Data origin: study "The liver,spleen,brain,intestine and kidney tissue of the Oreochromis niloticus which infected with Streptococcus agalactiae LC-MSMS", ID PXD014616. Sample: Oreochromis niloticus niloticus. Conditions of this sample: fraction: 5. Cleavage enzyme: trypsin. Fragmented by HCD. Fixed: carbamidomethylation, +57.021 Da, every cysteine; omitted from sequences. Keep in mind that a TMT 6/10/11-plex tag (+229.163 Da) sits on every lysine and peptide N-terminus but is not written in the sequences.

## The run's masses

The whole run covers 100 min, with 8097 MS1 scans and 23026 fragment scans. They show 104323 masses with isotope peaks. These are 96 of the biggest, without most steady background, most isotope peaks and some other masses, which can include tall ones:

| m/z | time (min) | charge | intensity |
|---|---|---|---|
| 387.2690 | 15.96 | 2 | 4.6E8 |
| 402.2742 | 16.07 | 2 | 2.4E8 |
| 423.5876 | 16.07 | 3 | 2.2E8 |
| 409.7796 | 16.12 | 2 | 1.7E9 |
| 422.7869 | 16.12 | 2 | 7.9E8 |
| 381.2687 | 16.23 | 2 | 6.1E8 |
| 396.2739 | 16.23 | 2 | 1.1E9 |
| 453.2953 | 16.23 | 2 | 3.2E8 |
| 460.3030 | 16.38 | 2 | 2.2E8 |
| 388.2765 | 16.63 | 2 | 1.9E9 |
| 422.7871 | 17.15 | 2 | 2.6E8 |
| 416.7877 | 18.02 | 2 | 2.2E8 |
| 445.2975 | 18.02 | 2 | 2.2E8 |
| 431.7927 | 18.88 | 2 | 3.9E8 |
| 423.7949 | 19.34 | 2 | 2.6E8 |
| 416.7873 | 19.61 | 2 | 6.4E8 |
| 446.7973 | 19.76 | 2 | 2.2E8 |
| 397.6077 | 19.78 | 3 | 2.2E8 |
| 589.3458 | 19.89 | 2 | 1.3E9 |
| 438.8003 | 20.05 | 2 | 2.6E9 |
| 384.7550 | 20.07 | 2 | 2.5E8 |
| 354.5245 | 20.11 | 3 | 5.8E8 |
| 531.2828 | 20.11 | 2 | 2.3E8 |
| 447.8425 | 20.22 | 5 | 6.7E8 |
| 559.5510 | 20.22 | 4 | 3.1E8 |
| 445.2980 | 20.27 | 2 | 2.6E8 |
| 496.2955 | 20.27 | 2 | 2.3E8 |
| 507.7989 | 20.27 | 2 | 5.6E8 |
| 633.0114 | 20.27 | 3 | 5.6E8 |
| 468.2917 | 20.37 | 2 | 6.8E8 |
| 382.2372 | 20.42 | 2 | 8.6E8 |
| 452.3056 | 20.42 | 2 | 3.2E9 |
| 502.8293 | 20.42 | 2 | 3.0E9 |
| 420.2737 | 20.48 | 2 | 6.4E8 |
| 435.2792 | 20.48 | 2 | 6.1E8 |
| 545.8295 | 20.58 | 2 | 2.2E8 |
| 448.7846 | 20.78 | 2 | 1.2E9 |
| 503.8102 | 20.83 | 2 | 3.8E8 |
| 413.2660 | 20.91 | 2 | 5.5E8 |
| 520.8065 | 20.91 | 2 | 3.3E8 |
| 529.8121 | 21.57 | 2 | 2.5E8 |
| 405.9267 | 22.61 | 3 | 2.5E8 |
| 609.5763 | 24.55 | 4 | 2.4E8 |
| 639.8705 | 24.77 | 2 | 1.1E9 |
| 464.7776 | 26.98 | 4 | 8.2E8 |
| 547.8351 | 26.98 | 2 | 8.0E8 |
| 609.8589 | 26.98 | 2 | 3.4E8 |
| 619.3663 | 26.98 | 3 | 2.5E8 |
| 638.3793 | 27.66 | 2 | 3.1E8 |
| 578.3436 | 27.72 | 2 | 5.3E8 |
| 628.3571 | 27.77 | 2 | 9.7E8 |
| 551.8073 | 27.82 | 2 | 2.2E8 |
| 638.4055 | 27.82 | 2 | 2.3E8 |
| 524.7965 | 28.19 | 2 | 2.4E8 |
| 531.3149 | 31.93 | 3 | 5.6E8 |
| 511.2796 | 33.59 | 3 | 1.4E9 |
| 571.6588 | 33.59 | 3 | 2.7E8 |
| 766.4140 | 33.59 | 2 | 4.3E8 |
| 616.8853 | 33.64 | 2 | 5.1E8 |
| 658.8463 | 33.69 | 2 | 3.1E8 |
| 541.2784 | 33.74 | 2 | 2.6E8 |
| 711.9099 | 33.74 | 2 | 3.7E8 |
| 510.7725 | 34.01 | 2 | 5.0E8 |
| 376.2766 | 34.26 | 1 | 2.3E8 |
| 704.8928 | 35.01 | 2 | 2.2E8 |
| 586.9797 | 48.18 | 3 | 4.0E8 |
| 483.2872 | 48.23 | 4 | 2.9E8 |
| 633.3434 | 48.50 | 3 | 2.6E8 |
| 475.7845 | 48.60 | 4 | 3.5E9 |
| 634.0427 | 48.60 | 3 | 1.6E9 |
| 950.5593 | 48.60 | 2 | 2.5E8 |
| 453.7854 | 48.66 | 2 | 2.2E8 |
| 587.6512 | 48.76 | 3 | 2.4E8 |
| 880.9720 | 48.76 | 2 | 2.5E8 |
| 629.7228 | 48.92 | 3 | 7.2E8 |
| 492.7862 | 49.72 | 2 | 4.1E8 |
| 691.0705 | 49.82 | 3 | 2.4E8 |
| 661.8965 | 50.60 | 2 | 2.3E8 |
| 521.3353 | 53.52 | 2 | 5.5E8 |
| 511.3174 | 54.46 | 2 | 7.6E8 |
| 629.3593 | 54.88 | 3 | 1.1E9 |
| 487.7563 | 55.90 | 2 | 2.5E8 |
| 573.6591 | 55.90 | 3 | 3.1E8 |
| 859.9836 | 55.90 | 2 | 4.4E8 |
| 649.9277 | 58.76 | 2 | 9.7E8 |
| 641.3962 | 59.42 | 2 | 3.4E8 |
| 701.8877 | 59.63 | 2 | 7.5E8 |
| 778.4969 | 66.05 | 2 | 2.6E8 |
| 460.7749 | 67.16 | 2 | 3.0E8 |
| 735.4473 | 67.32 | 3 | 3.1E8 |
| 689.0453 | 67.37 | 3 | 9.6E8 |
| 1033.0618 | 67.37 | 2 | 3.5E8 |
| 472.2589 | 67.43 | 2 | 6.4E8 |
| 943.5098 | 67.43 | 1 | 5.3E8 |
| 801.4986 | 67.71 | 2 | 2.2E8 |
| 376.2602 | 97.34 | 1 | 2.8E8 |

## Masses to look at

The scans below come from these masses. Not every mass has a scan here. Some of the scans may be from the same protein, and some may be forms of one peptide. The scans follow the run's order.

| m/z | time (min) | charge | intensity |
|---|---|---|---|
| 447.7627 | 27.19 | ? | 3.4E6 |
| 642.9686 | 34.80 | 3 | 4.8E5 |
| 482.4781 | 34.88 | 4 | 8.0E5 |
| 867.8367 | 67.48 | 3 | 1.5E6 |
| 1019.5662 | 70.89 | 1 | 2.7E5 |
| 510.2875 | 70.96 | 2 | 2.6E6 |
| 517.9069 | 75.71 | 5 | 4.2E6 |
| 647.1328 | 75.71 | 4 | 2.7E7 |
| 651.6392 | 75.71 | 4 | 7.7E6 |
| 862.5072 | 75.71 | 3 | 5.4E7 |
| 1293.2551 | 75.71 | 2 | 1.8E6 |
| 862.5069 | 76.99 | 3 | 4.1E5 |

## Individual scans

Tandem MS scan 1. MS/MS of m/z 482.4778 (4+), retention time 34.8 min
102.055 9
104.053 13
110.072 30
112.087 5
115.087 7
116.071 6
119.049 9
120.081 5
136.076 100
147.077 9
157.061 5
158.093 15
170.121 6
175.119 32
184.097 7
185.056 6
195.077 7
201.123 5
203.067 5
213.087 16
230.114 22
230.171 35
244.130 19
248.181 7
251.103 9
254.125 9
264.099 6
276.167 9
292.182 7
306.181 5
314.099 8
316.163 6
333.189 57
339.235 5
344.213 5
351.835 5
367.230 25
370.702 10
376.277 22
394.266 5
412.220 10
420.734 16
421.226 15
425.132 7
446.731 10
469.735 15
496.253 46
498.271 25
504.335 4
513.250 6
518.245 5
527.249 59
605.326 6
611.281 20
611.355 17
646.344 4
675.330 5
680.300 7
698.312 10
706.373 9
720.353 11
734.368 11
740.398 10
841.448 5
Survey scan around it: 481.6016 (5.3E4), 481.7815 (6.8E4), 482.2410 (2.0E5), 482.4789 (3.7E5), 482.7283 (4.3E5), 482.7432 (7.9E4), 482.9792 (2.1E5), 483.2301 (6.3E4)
Assignments: [(175.12, "y1"), (276.17, "y2"), (333.19, "y3"), (496.25, "y4"), (611.28, "y5"), (698.31, "y6"), (367.23, "b1"), (498.27, "b2"), (611.36, "b3"), (306.18, "b3(2+)"), (740.40, "b4"), (370.70, "b4(2+)"), (158.09, "y1-17"), (316.16, "y3-17"), (680.30, "y6-18"), (339.24, "a1"), (185.06, "SD-18 internal"), (201.12, "LS internal"), (203.07, "SD internal"), (102.06, "immonium E"), (104.05, "immonium M"), (110.07, "immonium H"), (112.09, "immonium R-17"), (136.08, "immonium Y"), (230.17, "cleaved tag")]
Top hit: HMLEM[Oxidation]NDLSDYGTR
Match probability: 0.99
Source protein: Cofilin 1 (non-muscle), like (cfl1l, I3JUP2)

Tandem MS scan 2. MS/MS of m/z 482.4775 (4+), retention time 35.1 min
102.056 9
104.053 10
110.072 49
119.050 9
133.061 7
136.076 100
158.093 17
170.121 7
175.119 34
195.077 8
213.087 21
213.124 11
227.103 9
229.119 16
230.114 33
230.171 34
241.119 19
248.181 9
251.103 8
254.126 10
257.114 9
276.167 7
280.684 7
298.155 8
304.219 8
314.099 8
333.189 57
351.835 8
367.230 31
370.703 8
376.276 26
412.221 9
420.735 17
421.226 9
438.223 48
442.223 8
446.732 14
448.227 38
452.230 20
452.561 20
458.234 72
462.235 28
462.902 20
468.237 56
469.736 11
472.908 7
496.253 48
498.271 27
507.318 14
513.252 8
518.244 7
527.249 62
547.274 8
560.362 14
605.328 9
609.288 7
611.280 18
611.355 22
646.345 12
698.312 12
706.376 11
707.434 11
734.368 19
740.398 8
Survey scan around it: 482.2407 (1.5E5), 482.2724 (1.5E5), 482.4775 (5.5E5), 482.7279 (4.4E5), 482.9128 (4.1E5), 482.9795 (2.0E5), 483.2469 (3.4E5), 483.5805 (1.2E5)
Same precursor as scan 1 and at about the same time. The peaks in common include scan 1's b4, b4(2+), y1, y2, y3, y4, y5 and y6.
Assignments: [(175.12, "y1"), (276.17, "y2"), (333.19, "y3"), (496.25, "y4"), (611.28, "y5"), (698.31, "y6"), (367.23, "b1"), (498.27, "b2"), (611.36, "b3"), (740.40, "b4"), (370.70, "b4(2+)"), (158.09, "y1-17"), (102.06, "immonium E"), (104.05, "immonium M"), (110.07, "immonium H"), (136.08, "immonium Y"), (230.17, "cleaved tag")]
Top hit: HMLEM[Oxidation]NDLSDYGTR
Match probability: 0.99
Source protein: Cofilin 1 (non-muscle), like (cfl1l, I3JUP2)

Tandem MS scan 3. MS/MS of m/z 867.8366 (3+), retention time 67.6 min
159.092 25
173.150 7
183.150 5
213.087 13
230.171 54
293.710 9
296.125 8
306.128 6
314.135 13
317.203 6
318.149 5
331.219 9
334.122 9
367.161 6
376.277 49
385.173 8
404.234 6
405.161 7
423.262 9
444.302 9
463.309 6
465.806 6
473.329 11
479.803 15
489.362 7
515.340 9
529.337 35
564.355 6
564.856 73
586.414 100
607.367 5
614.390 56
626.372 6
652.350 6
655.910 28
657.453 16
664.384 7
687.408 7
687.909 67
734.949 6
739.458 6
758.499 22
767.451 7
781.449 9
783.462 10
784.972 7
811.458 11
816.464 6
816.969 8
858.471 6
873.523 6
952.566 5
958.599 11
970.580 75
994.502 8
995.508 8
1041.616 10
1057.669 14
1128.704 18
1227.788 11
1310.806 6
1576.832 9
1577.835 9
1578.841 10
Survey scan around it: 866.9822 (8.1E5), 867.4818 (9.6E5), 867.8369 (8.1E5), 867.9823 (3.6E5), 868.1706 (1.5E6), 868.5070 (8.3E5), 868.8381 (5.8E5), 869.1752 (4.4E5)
Assignments: [(376.28, "y1"), (489.36, "y2"), (586.41, "y3"), (293.71, "y3(2+)"), (657.45, "y4"), (758.50, "y5"), (873.52, "y6"), (970.58, "y7"), (1041.62, "y8"), (423.26, "b3(2+)"), (958.60, "b4"), (479.80, "b4(2+)"), (1057.67, "b5"), (529.34, "b5(2+)"), (1128.70, "b6"), (564.86, "b6(2+)"), (614.39, "b7(2+)"), (687.91, "b8(2+)"), (816.46, "b10(2+)"), (952.57, "y7-18"), (1310.81, "b8-64"), (213.09, "PD internal"), (296.13, "PDT-18 internal"), (306.13, "M[Oxidation]W-28 internal"), (314.14, "PDT internal"), (318.15, "AVM[Oxidation] internal"), (334.12, "M[Oxidation]W internal"), (385.17, "APDT internal"), (405.16, "M[Oxidation]WA internal"), (159.09, "immonium W"), (230.17, "cleaved tag"), (816.97, "b10(2+) 13C")]
Top hit: KEELVAVM[Oxidation]WAPDTAPIK
Match probability: 0.99
Source protein: Cofilin 1 (non-muscle), like (cfl1l, I3JUP2)

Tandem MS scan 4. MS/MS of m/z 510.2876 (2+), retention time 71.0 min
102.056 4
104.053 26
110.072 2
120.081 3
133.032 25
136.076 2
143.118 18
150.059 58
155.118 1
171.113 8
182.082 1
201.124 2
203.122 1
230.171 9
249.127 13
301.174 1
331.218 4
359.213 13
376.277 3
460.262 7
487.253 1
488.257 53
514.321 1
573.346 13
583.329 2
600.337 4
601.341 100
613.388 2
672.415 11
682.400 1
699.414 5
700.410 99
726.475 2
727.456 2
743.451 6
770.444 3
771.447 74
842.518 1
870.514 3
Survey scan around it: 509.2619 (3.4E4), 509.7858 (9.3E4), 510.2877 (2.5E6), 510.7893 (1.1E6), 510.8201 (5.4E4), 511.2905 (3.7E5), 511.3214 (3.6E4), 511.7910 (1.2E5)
Assignments: [(150.06, "y1"), (249.13, "y2"), (359.21, "b1"), (488.26, "b2"), (601.34, "b3"), (700.41, "b4"), (771.45, "b5"), (870.51, "b6"), (583.33, "b3-18"), (682.40, "b4-18"), (331.22, "a1"), (460.26, "a2"), (573.35, "a3"), (672.42, "a4"), (743.45, "a5"), (842.52, "a6"), (143.12, "VA-28 internal"), (171.11, "VA internal"), (102.06, "immonium E"), (104.05, "immonium M"), (230.17, "cleaved tag")]
Top hit: EELVAVM
Match probability: 0.99
Source protein: Cofilin 1 (non-muscle), like (cfl1l, I3JUP2)

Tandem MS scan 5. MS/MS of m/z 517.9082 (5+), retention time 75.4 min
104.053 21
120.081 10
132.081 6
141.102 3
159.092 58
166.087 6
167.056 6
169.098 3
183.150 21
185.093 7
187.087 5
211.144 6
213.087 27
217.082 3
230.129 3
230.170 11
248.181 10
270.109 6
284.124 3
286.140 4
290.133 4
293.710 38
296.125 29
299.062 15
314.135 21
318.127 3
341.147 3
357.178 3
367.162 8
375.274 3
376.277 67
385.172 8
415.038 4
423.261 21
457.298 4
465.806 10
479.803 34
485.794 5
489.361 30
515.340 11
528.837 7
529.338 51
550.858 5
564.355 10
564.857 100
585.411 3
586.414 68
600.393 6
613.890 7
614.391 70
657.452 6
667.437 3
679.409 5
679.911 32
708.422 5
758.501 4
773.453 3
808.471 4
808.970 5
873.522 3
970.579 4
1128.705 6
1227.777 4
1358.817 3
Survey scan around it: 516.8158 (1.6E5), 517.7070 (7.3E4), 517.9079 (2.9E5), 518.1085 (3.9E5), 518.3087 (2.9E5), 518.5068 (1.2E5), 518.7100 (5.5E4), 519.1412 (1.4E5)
Compared with scan 3, the neutral mass is about 15.98 Da lighter. Shared peaks include that scan's y1, y2, y3, y3(2+), y4, y5, y6 and y7. Shifted by that mass, divided by the ion's charge: that scan's b8(2+) to 679.91, b10(2+) to 808.47.
Assignments: [(376.28, "y1"), (489.36, "y2"), (586.41, "y3"), (293.71, "y3(2+)"), (657.45, "y4"), (758.50, "y5"), (873.52, "y6"), (970.58, "y7"), (485.79, "y7(2+)"), (423.26, "b3(2+)"), (479.80, "b4(2+)"), (529.34, "b5(2+)"), (1128.71, "b6"), (564.86, "b6(2+)"), (1227.78, "b7"), (614.39, "b7(2+)"), (1358.82, "b8"), (679.91, "b8(2+)"), (808.47, "b10(2+)"), (141.10, "AP-28 internal"), (169.10, "AP internal"), (183.15, "PI-28 internal"), (185.09, "PD-28 internal"), (211.14, "PI internal"), (213.09, "PD internal"), (217.08, "DT internal"), (284.12, "APD internal"), (290.13, "MW-28 internal"), (296.13, "PDT-18 internal"), (314.14, "PDT internal"), (318.13, "MW internal"), (385.17, "APDT internal"), (104.05, "immonium M"), (159.09, "immonium W"), (230.17, "cleaved tag"), (808.97, "b10(2+) 13C")]
Top hit: KEELVAVMWAPDTAPIK
Match probability: 0.99
Source protein: Cofilin 1 (non-muscle), like (cfl1l, I3JUP2)

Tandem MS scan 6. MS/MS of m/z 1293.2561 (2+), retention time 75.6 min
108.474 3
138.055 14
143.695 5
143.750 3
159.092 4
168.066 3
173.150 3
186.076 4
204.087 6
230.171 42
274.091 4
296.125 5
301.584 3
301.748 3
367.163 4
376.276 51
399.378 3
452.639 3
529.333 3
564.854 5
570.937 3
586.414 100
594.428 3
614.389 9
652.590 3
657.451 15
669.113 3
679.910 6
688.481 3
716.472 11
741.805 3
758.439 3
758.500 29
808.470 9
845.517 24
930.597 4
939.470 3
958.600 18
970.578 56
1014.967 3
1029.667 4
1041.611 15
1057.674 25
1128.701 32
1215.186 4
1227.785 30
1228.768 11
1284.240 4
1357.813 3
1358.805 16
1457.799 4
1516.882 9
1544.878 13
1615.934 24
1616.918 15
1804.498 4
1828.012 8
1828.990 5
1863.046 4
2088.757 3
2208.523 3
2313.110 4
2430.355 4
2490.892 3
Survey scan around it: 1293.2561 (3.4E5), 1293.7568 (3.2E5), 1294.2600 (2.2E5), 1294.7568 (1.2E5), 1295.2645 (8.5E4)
The same neutral mass as scan 5, at another charge and at about the same time. Recurring here: scan 5's b8, b8(2+), b10(2+), y1, y3, y4, y5 and y7.
Assignments: [(376.28, "y1"), (586.41, "y3"), (657.45, "y4"), (758.50, "y5"), (970.58, "y7"), (1041.61, "y8"), (1457.80, "y11"), (716.47, "b2"), (845.52, "b3"), (958.60, "b4"), (1057.67, "b5"), (1128.70, "b6"), (1227.79, "b7"), (1358.81, "b8"), (679.91, "b8(2+)"), (1544.88, "b9"), (1615.93, "b10"), (808.47, "b10(2+)"), (1828.01, "b12"), (688.48, "a2"), (1029.67, "a5"), (1284.24, "precursor-18(2+)"), (159.09, "immonium W"), (230.17, "cleaved tag")]
Top hit: KEELVAVMWAPDTAPIK
Match probability: 0.99
Source protein: Cofilin 1 (non-muscle), like (cfl1l, I3JUP2)

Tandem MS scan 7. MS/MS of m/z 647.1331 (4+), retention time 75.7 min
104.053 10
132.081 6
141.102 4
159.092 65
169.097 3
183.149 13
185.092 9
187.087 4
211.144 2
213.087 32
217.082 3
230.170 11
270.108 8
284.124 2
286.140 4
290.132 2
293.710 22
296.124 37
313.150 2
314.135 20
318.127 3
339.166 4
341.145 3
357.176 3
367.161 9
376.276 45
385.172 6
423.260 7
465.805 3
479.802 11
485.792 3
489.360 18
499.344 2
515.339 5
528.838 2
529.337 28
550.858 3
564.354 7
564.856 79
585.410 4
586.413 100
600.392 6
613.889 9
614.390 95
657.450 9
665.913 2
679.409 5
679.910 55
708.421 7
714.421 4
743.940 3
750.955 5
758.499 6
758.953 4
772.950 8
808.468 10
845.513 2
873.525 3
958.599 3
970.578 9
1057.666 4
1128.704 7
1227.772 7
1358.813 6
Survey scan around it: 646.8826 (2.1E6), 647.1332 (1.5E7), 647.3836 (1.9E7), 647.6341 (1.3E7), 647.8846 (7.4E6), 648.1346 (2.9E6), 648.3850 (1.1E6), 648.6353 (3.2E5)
Same neutral mass as scan 5, in a different charge state and at about the same time. Recurring here: scan 5's y2, y3, y3(2+), y4, y5, y6, y7 and y7(2+).
Assignments: [(376.28, "y1"), (489.36, "y2"), (586.41, "y3"), (293.71, "y3(2+)"), (657.45, "y4"), (758.50, "y5"), (873.53, "y6"), (970.58, "y7"), (485.79, "y7(2+)"), (845.51, "b3"), (423.26, "b3(2+)"), (958.60, "b4"), (479.80, "b4(2+)"), (1057.67, "b5"), (529.34, "b5(2+)"), (1128.70, "b6"), (564.86, "b6(2+)"), (1227.77, "b7"), (614.39, "b7(2+)"), (1358.81, "b8"), (679.91, "b8(2+)"), (772.95, "b9(2+)"), (808.47, "b10(2+)"), (141.10, "AP-28 internal"), (169.10, "AP internal"), (183.15, "PI-28 internal"), (185.09, "PD-28 internal"), (211.14, "PI internal"), (213.09, "PD internal"), (217.08, "DT internal"), (284.12, "APD internal"), (290.13, "MW-28 internal"), (296.12, "PDT-18 internal"), (314.14, "PDT internal"), (318.13, "MW internal"), (385.17, "APDT internal"), (104.05, "immonium M"), (159.09, "immonium W"), (230.17, "cleaved tag")]
Top hit: KEELVAVMWAPDTAPIK
Match probability: 0.99
Source protein: Cofilin 1 (non-muscle), like (cfl1l, I3JUP2)

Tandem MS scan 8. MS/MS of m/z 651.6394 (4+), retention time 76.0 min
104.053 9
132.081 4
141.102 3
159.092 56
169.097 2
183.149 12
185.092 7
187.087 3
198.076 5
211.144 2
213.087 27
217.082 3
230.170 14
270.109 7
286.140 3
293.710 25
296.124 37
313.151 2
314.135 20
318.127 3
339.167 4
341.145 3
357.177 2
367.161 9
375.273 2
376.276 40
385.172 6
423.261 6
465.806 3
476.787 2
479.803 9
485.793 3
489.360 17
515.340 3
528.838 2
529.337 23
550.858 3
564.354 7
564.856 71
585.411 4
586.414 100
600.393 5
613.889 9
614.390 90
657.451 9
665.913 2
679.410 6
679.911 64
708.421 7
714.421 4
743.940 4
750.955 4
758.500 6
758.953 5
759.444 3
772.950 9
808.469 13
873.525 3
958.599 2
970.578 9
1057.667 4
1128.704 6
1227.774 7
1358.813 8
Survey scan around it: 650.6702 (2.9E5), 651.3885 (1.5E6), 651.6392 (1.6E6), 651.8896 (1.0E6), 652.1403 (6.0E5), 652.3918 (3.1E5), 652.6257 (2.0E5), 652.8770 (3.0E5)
Assignments: [(376.28, "y1"), (489.36, "y2"), (586.41, "y3"), (293.71, "y3(2+)"), (657.45, "y4"), (758.50, "y5"), (873.53, "y6"), (423.26, "b3(2+)"), (958.60, "b4"), (479.80, "b4(2+)"), (1057.67, "b5"), (529.34, "b5(2+)"), (1128.70, "b6"), (564.86, "b6(2+)"), (1227.77, "b7"), (614.39, "b7(2+)"), (1358.81, "b8"), (679.91, "b8(2+)"), (772.95, "b9(2+)"), (808.47, "b10(2+)"), (141.10, "AP-28 internal"), (169.10, "AP internal"), (183.15, "PI-28 internal"), (185.09, "AP[Oxidation] internal"), (211.14, "PI internal"), (217.08, "DT internal"), (318.13, "MW internal"), (385.17, "DTAP internal"), (104.05, "immonium M"), (159.09, "immonium W"), (230.17, "cleaved tag")]
Top hit: KEELVAVMWAP[Oxidation]DTAPIK via the M+2 peak
Match probability: 0.55
Alternatives: KEELVAVMW[Oxidation]APDTAPIK via the M+2 peak (confidence 0.30)
Source protein: Cofilin 1 (non-muscle), like (cfl1l, I3JUP2)

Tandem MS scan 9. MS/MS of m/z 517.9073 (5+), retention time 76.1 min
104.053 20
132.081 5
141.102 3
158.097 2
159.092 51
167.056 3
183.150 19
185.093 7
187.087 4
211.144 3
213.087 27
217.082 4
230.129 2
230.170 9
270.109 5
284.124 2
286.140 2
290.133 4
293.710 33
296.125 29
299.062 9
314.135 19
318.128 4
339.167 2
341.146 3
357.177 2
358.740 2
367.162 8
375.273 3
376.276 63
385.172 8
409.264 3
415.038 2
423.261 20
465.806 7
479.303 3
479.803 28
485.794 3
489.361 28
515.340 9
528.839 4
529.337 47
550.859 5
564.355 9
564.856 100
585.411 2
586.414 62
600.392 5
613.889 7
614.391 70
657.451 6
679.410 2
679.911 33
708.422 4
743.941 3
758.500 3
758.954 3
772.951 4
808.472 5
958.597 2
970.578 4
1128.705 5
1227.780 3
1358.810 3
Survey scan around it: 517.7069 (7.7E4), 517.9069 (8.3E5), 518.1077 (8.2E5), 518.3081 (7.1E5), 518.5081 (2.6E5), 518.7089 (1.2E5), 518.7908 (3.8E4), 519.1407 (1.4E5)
Same neutral mass as scan 6, at another charge and at about the same time. Recurring here: that scan's b8, b8(2+), b10(2+), y1, y3, y4, y5 and y7.
Assignments: [(376.28, "y1"), (489.36, "y2"), (586.41, "y3"), (293.71, "y3(2+)"), (657.45, "y4"), (758.50, "y5"), (970.58, "y7"), (485.79, "y7(2+)"), (358.74, "b2(2+)"), (423.26, "b3(2+)"), (958.60, "b4"), (479.80, "b4(2+)"), (529.34, "b5(2+)"), (1128.71, "b6"), (564.86, "b6(2+)"), (1227.78, "b7"), (614.39, "b7(2+)"), (1358.81, "b8"), (679.91, "b8(2+)"), (772.95, "b9(2+)"), (808.47, "b10(2+)"), (183.15, "PI-28 internal"), (185.09, "PD-28 internal"), (211.14, "PI internal"), (213.09, "PD internal"), (217.08, "DT internal"), (284.12, "APD internal"), (290.13, "MW-28 internal"), (296.13, "PDT-18 internal"), (314.14, "PDT internal"), (318.13, "MW internal"), (385.17, "APDT internal"), (104.05, "immonium M"), (159.09, "immonium W"), (230.17, "cleaved tag")]
Top hit: KEELVAVMWAPDTAPIK
Match probability: 0.99
Source protein: Cofilin 1 (non-muscle), like (cfl1l, I3JUP2)

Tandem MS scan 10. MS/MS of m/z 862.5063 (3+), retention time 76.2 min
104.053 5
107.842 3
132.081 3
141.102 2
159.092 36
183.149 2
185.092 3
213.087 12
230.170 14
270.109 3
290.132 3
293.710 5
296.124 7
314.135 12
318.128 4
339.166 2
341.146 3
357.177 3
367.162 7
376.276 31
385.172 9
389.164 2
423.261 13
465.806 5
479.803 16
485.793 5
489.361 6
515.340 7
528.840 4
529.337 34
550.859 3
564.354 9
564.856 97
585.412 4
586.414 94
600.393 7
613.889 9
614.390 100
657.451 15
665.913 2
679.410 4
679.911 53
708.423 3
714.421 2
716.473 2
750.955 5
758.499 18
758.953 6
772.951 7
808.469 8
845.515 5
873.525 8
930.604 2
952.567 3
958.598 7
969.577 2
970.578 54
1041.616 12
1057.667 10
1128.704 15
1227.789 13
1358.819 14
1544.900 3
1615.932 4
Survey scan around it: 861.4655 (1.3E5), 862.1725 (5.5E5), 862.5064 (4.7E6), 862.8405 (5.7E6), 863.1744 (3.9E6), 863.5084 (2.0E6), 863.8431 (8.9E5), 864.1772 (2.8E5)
The same neutral mass as scan 6, in a different charge state. The peaks in common include that scan's b10, b10(2+), y1, y3, y4, y5, y7 and y8.
Assignments: [(376.28, "y1"), (489.36, "y2"), (586.41, "y3"), (293.71, "y3(2+)"), (657.45, "y4"), (758.50, "y5"), (873.53, "y6"), (970.58, "y7"), (485.79, "y7(2+)"), (1041.62, "y8"), (716.47, "b2"), (845.52, "b3"), (423.26, "b3(2+)"), (958.60, "b4"), (479.80, "b4(2+)"), (1057.67, "b5"), (529.34, "b5(2+)"), (1128.70, "b6"), (564.86, "b6(2+)"), (614.39, "b7(2+)"), (1358.82, "b8"), (679.91, "b8(2+)"), (1544.90, "b9"), (772.95, "b9(2+)"), (1615.93, "b10"), (808.47, "b10(2+)"), (952.57, "y7-18"), (930.60, "a4"), (185.09, "PD-28 internal"), (213.09, "PD internal"), (290.13, "MW-28 internal"), (296.12, "PDT-18 internal"), (314.14, "PDT internal"), (318.13, "MW internal"), (385.17, "APDT internal"), (389.16, "MWA internal"), (104.05, "immonium M"), (159.09, "immonium W"), (230.17, "cleaved tag")]
Top hit: KEELVAVMWAPDTAPIK
Match probability: 0.99
Source protein: Cofilin 1 (non-muscle), like (cfl1l, I3JUP2)

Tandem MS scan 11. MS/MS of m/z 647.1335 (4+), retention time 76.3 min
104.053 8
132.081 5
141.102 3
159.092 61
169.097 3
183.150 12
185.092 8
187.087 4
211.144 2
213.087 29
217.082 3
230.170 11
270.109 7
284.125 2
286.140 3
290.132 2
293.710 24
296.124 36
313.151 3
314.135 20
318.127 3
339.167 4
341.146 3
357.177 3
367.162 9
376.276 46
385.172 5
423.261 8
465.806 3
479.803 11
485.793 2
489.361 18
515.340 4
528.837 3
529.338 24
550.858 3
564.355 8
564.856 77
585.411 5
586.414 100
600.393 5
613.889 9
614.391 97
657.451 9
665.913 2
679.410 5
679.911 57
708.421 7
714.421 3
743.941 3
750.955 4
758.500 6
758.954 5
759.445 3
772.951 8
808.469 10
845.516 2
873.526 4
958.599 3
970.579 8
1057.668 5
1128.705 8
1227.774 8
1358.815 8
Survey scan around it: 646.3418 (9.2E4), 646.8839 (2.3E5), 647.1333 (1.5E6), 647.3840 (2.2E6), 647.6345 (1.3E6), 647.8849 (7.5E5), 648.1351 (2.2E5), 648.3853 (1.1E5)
The same neutral mass as scan 5, at another charge. Shared peaks include scan 5's y2, y3, y3(2+), y4, y5, y6, y7 and y7(2+).
Assignments: [(376.28, "y1"), (489.36, "y2"), (586.41, "y3"), (293.71, "y3(2+)"), (657.45, "y4"), (758.50, "y5"), (873.53, "y6"), (970.58, "y7"), (485.79, "y7(2+)"), (845.52, "b3"), (423.26, "b3(2+)"), (958.60, "b4"), (479.80, "b4(2+)"), (1057.67, "b5"), (529.34, "b5(2+)"), (1128.71, "b6"), (564.86, "b6(2+)"), (1227.77, "b7"), (614.39, "b7(2+)"), (1358.82, "b8"), (679.91, "b8(2+)"), (772.95, "b9(2+)"), (808.47, "b10(2+)"), (141.10, "AP-28 internal"), (169.10, "AP internal"), (183.15, "PI-28 internal"), (185.09, "PD-28 internal"), (211.14, "PI internal"), (213.09, "PD internal"), (217.08, "DT internal"), (284.13, "APD internal"), (290.13, "MW-28 internal"), (296.12, "PDT-18 internal"), (314.14, "PDT internal"), (318.13, "MW internal"), (385.17, "APDT internal"), (104.05, "immonium M"), (159.09, "immonium W"), (230.17, "cleaved tag")]
Top hit: KEELVAVMWAPDTAPIK
Match probability: 0.99
Source protein: Cofilin 1 (non-muscle), like (cfl1l, I3JUP2)

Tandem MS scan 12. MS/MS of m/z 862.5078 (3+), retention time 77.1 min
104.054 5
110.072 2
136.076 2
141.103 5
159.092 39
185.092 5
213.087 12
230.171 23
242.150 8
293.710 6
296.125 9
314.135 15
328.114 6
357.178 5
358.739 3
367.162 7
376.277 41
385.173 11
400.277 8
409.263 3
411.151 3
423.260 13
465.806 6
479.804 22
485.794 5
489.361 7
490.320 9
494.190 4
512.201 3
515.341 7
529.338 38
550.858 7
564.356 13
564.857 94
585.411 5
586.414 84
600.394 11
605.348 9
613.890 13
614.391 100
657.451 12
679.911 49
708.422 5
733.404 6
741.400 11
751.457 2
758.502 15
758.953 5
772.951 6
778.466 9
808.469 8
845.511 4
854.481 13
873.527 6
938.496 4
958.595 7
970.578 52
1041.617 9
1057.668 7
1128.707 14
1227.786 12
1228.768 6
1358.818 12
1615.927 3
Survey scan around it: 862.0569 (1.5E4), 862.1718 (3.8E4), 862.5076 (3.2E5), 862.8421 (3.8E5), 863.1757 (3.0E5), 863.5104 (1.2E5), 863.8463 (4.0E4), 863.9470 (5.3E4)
Same neutral mass as scan 9, in a different charge state. Shared peaks include that scan's y1, y2, y3, y3(2+), y4, y5, y7 and y7(2+).
Assignments: [(376.28, "y1"), (489.36, "y2"), (586.41, "y3"), (293.71, "y3(2+)"), (657.45, "y4"), (758.50, "y5"), (873.53, "y6"), (970.58, "y7"), (485.79, "y7(2+)"), (1041.62, "y8"), (358.74, "b2(2+)"), (845.51, "b3"), (423.26, "b3(2+)"), (958.60, "b4"), (479.80, "b4(2+)"), (1057.67, "b5"), (529.34, "b5(2+)"), (1128.71, "b6"), (564.86, "b6(2+)"), (614.39, "b7(2+)"), (1358.82, "b8"), (679.91, "b8(2+)"), (772.95, "b9(2+)"), (1615.93, "b10"), (808.47, "b10(2+)"), (605.35, "y9-18(2+)"), (185.09, "PD-28 internal"), (213.09, "PD internal"), (296.13, "PDT-18 internal"), (314.14, "PDT internal"), (385.17, "APDT internal"), (104.05, "immonium M"), (159.09, "immonium W"), (230.17, "cleaved tag")]
Top hit: KEELVAVMWAPDTAPIK
Match probability: 0.99
Source protein: Cofilin 1 (non-muscle), like (cfl1l, I3JUP2)

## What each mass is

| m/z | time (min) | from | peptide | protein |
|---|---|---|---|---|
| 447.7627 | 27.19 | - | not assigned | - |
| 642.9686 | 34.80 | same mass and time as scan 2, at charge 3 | HMLEM[Oxidation]NDLSDYGTR | cfl1l |
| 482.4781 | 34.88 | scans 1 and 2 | HMLEM[Oxidation]NDLSDYGTR | cfl1l |
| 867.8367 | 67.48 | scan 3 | KEELVAVM[Oxidation]WAPDTAPIK | cfl1l |
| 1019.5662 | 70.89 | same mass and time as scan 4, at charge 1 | EELVAVM | cfl1l |
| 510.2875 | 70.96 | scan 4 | EELVAVM | cfl1l |
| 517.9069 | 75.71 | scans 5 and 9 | KEELVAVMWAPDTAPIK | cfl1l |
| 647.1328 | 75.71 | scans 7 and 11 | KEELVAVMWAPDTAPIK | cfl1l |
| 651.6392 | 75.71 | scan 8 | KEELVAVMWAP[Oxidation]DTAPIK via the M+2 peak (site uncertain) | cfl1l |
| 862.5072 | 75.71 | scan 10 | KEELVAVMWAPDTAPIK | cfl1l |
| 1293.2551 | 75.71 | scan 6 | KEELVAVMWAPDTAPIK | cfl1l |
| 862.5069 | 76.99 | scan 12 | KEELVAVMWAPDTAPIK | cfl1l |

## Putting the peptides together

- Scans 1, 2, 3, 4, 5, 6, 7, 8, 9, 10, 11 and 12: 3 peptides of Cofilin 1 (non-muscle), like (cfl1l, I3JUP2). These scans cover residues 92-108 and 129-142 of its 156 residues.